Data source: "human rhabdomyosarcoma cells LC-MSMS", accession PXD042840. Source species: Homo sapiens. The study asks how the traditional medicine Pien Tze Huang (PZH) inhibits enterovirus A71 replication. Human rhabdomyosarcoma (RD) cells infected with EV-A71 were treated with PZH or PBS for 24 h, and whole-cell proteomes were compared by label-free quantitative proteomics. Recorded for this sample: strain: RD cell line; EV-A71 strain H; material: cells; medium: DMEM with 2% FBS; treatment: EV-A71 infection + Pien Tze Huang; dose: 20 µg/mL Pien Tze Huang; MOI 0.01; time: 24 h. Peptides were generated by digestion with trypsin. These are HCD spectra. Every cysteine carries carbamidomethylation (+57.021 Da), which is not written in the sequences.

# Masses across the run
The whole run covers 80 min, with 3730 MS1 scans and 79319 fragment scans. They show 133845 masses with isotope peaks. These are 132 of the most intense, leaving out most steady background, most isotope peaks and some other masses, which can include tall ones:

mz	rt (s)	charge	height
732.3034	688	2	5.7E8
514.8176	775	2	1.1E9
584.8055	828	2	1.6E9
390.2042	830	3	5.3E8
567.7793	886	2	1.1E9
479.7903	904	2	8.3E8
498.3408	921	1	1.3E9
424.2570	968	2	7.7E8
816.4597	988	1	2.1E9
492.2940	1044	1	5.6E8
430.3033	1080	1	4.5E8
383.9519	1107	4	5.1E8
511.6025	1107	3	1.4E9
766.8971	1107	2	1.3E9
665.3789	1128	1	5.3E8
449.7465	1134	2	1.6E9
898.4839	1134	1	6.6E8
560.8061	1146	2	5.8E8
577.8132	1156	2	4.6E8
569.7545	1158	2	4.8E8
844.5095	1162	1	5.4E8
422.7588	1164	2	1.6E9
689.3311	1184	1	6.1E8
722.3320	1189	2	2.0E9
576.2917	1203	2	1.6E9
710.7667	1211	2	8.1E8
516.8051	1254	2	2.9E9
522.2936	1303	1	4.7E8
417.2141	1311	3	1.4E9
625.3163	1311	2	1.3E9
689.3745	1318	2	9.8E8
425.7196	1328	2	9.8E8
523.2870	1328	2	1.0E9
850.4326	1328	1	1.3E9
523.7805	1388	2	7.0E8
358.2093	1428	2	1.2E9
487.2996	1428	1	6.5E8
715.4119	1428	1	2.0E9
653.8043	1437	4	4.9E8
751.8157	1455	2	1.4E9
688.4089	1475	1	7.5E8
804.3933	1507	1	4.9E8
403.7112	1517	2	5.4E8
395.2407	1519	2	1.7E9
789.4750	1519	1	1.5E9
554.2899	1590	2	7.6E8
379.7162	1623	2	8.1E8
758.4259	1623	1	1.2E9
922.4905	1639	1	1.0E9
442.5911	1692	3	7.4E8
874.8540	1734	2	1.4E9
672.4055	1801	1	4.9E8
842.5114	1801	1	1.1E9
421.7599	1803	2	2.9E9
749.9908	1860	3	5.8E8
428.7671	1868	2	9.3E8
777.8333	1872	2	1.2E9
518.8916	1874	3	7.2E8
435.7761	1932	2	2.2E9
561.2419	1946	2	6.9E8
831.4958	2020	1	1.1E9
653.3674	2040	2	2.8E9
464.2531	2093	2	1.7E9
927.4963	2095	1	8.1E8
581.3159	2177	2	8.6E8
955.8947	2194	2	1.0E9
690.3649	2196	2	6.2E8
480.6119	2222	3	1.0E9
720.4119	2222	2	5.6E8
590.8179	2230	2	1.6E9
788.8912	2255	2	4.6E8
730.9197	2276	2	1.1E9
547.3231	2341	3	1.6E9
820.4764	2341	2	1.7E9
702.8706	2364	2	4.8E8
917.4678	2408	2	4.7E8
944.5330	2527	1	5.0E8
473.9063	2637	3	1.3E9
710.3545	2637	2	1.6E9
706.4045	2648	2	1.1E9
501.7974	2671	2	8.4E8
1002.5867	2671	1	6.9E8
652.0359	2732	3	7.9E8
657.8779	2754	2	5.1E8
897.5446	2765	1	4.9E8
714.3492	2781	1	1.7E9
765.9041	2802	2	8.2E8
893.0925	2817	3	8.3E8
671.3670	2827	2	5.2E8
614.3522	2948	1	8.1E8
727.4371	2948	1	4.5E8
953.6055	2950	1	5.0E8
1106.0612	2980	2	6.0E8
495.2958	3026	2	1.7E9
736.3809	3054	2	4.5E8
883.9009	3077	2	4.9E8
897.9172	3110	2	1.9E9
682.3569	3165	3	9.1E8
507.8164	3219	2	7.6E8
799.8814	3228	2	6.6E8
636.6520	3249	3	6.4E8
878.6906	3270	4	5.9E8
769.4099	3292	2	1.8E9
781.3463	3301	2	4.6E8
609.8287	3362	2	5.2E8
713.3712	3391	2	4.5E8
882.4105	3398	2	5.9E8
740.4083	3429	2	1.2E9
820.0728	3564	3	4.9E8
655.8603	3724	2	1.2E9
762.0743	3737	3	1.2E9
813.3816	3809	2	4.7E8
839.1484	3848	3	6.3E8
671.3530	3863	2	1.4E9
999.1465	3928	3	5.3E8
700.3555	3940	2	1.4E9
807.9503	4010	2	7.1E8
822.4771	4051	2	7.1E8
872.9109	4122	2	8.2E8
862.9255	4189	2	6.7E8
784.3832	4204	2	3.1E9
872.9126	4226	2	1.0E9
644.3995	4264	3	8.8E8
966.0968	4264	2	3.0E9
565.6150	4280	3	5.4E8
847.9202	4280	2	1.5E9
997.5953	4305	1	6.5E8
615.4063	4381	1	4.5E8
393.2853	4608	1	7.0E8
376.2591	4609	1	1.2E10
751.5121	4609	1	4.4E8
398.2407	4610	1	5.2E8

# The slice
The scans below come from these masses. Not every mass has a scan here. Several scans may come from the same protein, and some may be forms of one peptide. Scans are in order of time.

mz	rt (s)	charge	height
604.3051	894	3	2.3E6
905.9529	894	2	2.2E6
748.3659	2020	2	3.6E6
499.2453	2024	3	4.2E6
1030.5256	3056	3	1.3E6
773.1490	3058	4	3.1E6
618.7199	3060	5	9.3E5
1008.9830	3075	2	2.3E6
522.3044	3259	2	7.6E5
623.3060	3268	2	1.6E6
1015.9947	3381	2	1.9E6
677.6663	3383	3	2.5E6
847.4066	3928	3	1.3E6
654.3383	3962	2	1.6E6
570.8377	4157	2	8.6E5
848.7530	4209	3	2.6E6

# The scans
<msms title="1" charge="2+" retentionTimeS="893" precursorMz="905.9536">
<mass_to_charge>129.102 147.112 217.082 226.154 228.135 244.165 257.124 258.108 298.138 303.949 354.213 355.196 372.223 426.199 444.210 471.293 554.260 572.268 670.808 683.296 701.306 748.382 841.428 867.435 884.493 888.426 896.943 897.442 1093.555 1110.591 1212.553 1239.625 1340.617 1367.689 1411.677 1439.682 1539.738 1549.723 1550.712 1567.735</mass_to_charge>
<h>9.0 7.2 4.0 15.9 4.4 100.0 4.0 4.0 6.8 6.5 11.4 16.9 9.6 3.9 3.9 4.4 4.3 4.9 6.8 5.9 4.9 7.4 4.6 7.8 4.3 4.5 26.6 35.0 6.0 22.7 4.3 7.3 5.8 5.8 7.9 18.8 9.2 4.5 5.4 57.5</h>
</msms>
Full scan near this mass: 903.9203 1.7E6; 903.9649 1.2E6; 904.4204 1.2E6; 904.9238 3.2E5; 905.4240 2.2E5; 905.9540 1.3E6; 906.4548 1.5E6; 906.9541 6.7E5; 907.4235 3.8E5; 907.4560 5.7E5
Annotated peaks:
147.112,y1
244.165,y2
372.223,y3
471.293,y4
884.493,y7
1110.591,y9
1239.625,y10
1367.689,y11
748.382,y12++
841.428,y14++
217.082,b2
444.210,b4
572.268,b5
701.306,b6
1212.553,b10
1340.617,b11
670.808,b11++
1439.682,b12
1567.735,b13
129.102,y1-H2O
226.154,y2-H2O
354.213,y3-H2O
355.196,y3-NH3
1093.555,y9-NH3
298.138,b3-H2O
426.199,b4-H2O
554.260,b5-H2O
683.296,b6-H2O
1549.723,b13-H2O
1550.712,b13-NH3
1411.677,a12
1539.738,a13
896.943,parent-H2O++
897.442,parent-NH3++
228.135,int. VQ
257.124,int. QQ
258.108,int. QE
Call: ESVQQEPEREQVQPK
Assignment confidence: 99%
Alternative assignments: none in contention

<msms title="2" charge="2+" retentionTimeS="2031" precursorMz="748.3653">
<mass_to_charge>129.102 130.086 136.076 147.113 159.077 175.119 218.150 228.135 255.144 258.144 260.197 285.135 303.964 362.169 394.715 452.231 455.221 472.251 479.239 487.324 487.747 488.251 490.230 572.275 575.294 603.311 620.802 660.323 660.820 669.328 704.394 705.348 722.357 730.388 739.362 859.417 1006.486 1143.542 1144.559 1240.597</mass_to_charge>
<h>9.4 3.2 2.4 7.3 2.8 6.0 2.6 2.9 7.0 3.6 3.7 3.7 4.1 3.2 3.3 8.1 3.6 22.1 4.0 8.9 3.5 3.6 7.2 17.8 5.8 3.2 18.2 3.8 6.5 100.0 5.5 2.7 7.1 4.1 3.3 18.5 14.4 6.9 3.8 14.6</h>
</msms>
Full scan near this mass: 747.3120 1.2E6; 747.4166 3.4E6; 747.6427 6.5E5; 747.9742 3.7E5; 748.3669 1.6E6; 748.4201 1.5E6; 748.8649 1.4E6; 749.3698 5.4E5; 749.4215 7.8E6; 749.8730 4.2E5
Annotated peaks:
175.119,y1
575.294,y5
722.357,y6
859.417,y7
1006.486,y8
1143.542,y9
572.275,y9++
1240.597,y10
620.802,y10++
669.328,y11++
159.077,b2
660.323,y11-H2O++
660.820,y11-NH3++
228.135,a3
739.362,parent-H2O++
285.135,int. HF
479.239,int. PPHF
Call: SAPPHFHFGQTNR
Assignment confidence: 99%
Alternative assignments: none in contention

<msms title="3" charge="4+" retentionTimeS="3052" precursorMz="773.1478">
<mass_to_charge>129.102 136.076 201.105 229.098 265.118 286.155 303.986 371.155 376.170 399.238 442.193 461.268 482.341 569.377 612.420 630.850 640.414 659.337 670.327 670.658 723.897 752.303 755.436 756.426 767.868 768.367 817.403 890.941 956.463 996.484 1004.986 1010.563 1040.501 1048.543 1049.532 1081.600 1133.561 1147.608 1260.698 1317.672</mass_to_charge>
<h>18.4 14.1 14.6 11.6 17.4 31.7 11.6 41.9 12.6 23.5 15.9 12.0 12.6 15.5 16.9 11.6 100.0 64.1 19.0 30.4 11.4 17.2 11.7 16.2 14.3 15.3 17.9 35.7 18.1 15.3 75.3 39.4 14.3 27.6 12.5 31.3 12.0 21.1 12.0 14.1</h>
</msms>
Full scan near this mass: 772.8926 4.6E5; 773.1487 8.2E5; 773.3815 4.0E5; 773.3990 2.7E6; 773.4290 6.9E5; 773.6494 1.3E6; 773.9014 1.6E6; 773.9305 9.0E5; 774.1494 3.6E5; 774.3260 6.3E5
Annotated peaks:
461.268,y4
1133.561,y9
767.868,y13++
817.403,y14++
890.941,y15++
956.463,y16++
1004.986,y17++
670.327,y17+++
1040.501,y18++
482.341,b4
569.377,b5
640.414,b6
1010.563,b10
1081.600,b11
129.102,y1-H2O
612.420,a6
371.155,int. PSAD
376.170,int. PMF
442.193,int. PSADA
136.076,imm Y
670.658,y17+++ iso1
768.367,y13++ iso1
Call: RVIISAPSADAPMFVMGVNHEKYDNSLK
Assignment confidence: 90%
Alternative assignments: none in contention

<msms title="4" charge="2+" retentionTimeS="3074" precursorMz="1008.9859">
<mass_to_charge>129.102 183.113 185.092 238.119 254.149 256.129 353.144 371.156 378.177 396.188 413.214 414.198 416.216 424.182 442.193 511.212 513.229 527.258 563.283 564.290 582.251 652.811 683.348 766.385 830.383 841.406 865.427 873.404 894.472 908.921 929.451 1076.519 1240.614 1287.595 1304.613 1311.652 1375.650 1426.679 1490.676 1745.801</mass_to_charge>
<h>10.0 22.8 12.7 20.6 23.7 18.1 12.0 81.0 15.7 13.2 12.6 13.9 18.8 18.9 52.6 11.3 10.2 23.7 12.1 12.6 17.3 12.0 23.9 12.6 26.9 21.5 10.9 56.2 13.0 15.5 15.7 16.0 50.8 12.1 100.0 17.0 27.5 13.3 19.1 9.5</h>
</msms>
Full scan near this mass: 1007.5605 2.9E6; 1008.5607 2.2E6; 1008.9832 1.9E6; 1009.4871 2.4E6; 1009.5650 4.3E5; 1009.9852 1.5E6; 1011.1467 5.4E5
Annotated peaks:
413.214,y3
527.258,y4
683.348,y6
830.383,y7
929.451,y8
1076.519,y9
1304.613,y11
652.811,y11++
1375.650,y12
1745.801,y16
873.404,y16++
908.921,y17++
129.102,y1-H2O
396.188,y3-NH3
766.385,y7-CH4SO
1240.614,y11-CH4SO
1287.595,y11-NH3
1311.652,y12-CH4SO
1426.679,y13-CH4SO
841.406,y16-CH4SO++
183.113,b2-H2O
254.149,b3-H2O
185.092,int. PS
238.119,int. SAP-H2O
256.129,int. SAP
371.156,int. PSAD
442.193,int. PSADA
Call: ISAPSADAPMFVM[Oxidation]GVNHEK
Assignment confidence: 99%
Alternative assignments: none in contention

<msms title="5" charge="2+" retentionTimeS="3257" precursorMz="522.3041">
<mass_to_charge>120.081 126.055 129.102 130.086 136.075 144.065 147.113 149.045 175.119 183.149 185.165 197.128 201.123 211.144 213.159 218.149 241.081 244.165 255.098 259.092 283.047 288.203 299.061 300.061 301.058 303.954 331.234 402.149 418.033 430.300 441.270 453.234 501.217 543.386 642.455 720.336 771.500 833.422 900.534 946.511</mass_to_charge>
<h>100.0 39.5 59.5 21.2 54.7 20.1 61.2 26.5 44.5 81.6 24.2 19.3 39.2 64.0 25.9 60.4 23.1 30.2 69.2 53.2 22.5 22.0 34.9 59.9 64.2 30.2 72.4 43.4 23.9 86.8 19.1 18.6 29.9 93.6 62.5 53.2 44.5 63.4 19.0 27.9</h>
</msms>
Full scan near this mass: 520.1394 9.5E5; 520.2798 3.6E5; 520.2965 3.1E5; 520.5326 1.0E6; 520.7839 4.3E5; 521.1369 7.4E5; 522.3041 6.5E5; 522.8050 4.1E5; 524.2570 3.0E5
Annotated peaks:
147.113,y1
218.149,y2
331.234,y3
430.300,y4
543.386,y5
642.455,y6
771.500,y7
900.534,y8
144.065,b1
402.149,b3
501.217,b4
129.102,y1-H2O
130.086,y1-NH3
201.123,y2-NH3
255.098,b2-H2O
441.270,int. EVIV
Call: [Acetyl]-TEEVIVIAK
Assignment confidence: 99%
Alternative assignments: none in contention

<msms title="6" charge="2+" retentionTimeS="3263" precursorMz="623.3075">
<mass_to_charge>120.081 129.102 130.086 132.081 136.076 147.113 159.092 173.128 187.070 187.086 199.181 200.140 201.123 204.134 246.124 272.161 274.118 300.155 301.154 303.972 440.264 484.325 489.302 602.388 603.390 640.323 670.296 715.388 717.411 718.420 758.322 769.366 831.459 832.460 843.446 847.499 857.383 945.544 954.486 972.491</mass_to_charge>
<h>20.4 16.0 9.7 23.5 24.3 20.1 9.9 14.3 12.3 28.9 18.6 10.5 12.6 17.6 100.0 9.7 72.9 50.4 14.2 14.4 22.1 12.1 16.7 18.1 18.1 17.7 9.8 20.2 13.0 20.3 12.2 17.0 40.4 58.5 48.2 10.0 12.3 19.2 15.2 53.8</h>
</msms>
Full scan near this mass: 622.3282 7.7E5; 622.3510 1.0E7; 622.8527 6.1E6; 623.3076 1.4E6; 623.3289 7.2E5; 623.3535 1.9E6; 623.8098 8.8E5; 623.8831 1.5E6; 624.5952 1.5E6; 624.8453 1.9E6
Annotated peaks:
147.113,y1
204.134,y2
440.264,y4
715.388,y6
843.446,y8
972.491,y9
274.118,b2
129.102,y1-H2O
130.086,y1-NH3
954.486,y9-H2O
246.124,a2
187.070,int. EG
120.081,imm F
159.092,imm W
Call: SWEGAFQHVGK
Assignment confidence: 99%
Alternative assignments: none in contention

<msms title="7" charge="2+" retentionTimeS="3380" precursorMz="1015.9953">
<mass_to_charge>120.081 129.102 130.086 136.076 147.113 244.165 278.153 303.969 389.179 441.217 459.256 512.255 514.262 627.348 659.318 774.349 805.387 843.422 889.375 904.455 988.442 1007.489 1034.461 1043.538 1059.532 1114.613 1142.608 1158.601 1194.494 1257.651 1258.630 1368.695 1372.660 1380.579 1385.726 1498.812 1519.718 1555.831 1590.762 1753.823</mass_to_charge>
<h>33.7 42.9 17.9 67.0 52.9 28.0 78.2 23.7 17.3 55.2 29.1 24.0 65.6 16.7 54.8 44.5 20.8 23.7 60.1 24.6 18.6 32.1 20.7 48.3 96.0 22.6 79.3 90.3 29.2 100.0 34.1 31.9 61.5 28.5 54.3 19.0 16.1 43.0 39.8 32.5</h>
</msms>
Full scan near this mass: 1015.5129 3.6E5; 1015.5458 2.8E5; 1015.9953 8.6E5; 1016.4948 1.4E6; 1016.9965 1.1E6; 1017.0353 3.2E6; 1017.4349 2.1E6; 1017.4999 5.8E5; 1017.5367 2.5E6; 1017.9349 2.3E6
Annotated peaks:
147.113,y1
278.153,y2
441.217,y3
512.255,y4
659.318,y5
774.349,y6
889.375,y7
988.442,y8
514.262,b4
627.348,b5
843.422,b7
1043.538,b9
1142.608,b10
1372.660,b12
1519.718,b13
1590.762,b14
1753.823,b15
129.102,y1-H2O
130.086,y1-NH3
1114.613,a10
120.081,imm F
136.076,imm Y
Call: RLEDLSESIVN[Deamidated]DFAYMK
Assignment confidence: 99%
Alternative assignments: none in contention

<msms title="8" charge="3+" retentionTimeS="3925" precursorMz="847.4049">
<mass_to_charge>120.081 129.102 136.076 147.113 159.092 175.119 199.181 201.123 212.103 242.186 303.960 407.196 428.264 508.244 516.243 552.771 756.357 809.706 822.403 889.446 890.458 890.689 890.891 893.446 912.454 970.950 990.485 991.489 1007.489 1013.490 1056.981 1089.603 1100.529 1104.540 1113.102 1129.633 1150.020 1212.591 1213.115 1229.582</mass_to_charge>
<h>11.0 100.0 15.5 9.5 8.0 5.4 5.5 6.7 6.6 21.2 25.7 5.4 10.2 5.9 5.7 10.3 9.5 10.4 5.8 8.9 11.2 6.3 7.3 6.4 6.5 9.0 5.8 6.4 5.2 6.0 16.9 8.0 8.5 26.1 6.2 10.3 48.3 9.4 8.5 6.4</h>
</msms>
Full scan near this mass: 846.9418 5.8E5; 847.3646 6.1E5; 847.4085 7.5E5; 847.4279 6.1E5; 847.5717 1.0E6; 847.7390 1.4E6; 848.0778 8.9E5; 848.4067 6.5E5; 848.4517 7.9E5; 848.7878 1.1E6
Annotated peaks:
147.113,y1
407.196,y3
508.244,y4
756.357,y6
912.454,y8
1013.490,y9
1100.529,y10
970.950,y18++
1056.981,y20++
1150.020,y21++
809.706,y22+++
242.186,b2
428.264,b3
129.102,y1-H2O
120.081,imm F
136.076,imm Y
159.092,imm W
Call: IKWGDAGAEYVVESTGVFTTMEK and a sodium ion in place of a proton (+21.982 Da), position not fixed by the fragments
Assignment confidence: 40%
Alternative assignments: none in contention

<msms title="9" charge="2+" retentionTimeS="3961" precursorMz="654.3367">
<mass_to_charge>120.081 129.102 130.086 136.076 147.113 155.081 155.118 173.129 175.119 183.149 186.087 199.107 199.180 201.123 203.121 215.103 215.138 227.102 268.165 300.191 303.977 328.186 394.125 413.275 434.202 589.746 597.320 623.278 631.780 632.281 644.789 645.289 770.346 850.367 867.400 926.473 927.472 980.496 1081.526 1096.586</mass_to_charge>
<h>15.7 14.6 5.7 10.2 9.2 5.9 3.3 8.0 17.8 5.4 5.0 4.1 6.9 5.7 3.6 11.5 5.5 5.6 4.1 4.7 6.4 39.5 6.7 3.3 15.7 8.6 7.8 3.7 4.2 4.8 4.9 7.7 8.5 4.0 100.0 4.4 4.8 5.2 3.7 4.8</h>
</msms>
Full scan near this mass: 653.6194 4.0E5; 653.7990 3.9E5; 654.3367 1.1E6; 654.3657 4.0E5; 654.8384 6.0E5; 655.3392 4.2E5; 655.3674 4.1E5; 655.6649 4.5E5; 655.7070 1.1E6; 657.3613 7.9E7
Annotated peaks:
175.119,y1
770.346,y6
867.400,y7
434.202,y7++
215.103,b2
328.186,b3
850.367,y7-NH3
300.191,a3
155.081,int. PG
268.165,int. IPG
120.081,imm F
Call: VDIIPGFEFDR
Assignment confidence: 98%
Alternative assignments: none in contention

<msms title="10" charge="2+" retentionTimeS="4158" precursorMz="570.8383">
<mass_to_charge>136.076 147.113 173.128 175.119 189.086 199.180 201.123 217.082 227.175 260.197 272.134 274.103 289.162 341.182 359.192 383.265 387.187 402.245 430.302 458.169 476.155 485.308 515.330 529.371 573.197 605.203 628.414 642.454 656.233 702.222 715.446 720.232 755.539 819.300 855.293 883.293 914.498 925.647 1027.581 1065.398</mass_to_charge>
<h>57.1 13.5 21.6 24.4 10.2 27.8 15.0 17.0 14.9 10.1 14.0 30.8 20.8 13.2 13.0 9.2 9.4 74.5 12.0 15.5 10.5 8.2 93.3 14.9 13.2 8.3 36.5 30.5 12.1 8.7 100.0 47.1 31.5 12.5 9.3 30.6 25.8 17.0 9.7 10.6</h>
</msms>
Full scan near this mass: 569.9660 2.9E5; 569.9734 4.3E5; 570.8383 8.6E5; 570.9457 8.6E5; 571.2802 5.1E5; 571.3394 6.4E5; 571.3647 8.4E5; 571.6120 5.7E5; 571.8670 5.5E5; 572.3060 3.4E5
Annotated peaks:
147.113,y1
260.197,y2
914.498,y8
1027.581,y9
227.175,b2
199.180,a2
136.076,imm Y
Call: ILGLLDAYLK with a sodium ion in place of a proton (+21.982 Da) (unlocalised)
Assignment confidence: 40%
Alternative assignments: none in contention

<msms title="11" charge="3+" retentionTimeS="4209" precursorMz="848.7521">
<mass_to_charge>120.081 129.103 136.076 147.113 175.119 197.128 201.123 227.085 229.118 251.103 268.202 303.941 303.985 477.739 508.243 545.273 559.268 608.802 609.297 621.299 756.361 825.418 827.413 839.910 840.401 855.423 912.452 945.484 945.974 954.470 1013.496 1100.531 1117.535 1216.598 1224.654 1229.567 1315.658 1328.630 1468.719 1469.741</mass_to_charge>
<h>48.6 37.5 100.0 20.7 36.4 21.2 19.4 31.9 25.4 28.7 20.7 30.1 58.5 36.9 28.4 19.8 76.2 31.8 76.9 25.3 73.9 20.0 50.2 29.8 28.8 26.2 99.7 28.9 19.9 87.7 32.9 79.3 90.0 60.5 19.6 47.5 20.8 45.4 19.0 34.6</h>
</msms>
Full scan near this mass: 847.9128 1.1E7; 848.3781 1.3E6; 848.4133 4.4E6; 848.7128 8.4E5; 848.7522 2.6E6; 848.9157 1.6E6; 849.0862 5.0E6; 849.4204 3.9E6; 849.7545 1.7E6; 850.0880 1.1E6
Annotated peaks:
147.113,y1
508.243,y4
609.297,y5
756.361,y6
855.423,y7
912.452,y8
1013.496,y9
1100.531,y10
1229.567,y11
1328.630,y12
268.202,b2
825.418,b8
954.470,b9
477.739,b9++
1117.535,b10
559.268,b10++
1216.598,b11
608.802,b11++
1315.658,b12
129.103,y1-H2O
201.123,int. VE-CO
229.118,int. VE
120.081,imm F
136.076,imm Y
Call: [Delta:H(2)C(2)]-IKWGDAGAEYVVESTGVFTTMEK
Assignment confidence: 55%
Alternative assignments: none in contention

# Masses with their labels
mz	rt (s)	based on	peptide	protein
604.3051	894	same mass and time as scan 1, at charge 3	ESVQQEPEREQVQPK	UBE2E2
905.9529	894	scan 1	ESVQQEPEREQVQPK	UBE2E2
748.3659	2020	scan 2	SAPPHFHFGQTNR	EEF1G
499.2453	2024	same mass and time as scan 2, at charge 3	SAPPHFHFGQTNR	EEF1G
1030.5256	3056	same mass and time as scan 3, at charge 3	RVIISAPSADAPMFVMGVNHEKYDNSLK	GAPDH
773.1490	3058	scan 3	RVIISAPSADAPMFVMGVNHEKYDNSLK	GAPDH
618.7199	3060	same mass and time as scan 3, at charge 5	RVIISAPSADAPMFVMGVNHEKYDNSLK	GAPDH
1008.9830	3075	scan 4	ISAPSADAPMFVM[Oxidation]GVNHEK	GAPDH
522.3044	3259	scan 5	[Acetyl]-TEEVIVIAK	NCK2
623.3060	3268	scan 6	SWEGAFQHVGK	EEF1G
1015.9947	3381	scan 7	RLEDLSESIVN[Deamidated]DFAYMK	TMED10
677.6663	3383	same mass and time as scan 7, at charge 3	RLEDLSESIVN[Deamidated]DFAYMK	TMED10
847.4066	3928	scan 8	IKWGDAGAEYVVESTGVFTTMEK, carrying a sodium ion in place of a proton (+21.982 Da) at an undetermined site (only a guess)	GAPDH, if the peptide is right
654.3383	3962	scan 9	VDIIPGFEFDR	RNPEP
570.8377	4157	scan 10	ILGLLDAYLK with a sodium ion in place of a proton (+21.982 Da); the site is not settled (only a guess)	EEF1G, if the peptide is right
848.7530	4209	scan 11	[Delta:H(2)C(2)]-IKWGDAGAEYVVESTGVFTTMEK (uncertain)	GAPDH, if the peptide is right

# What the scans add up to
- Scans 2 and 6: 2 peptides of Elongation factor 1-gamma (EEF1G, P26641). These scans cover residues 33-45 and 418-428 of its 437 residues. Scan 10 may belong here too.
- Scans 3 and 4: 2 peptides of Glyceraldehyde-3-phosphate dehydrogenase (GAPDH, P04406). These scans cover residues 118-145 of its 335 residues. Scans 8 and 11 may belong here too.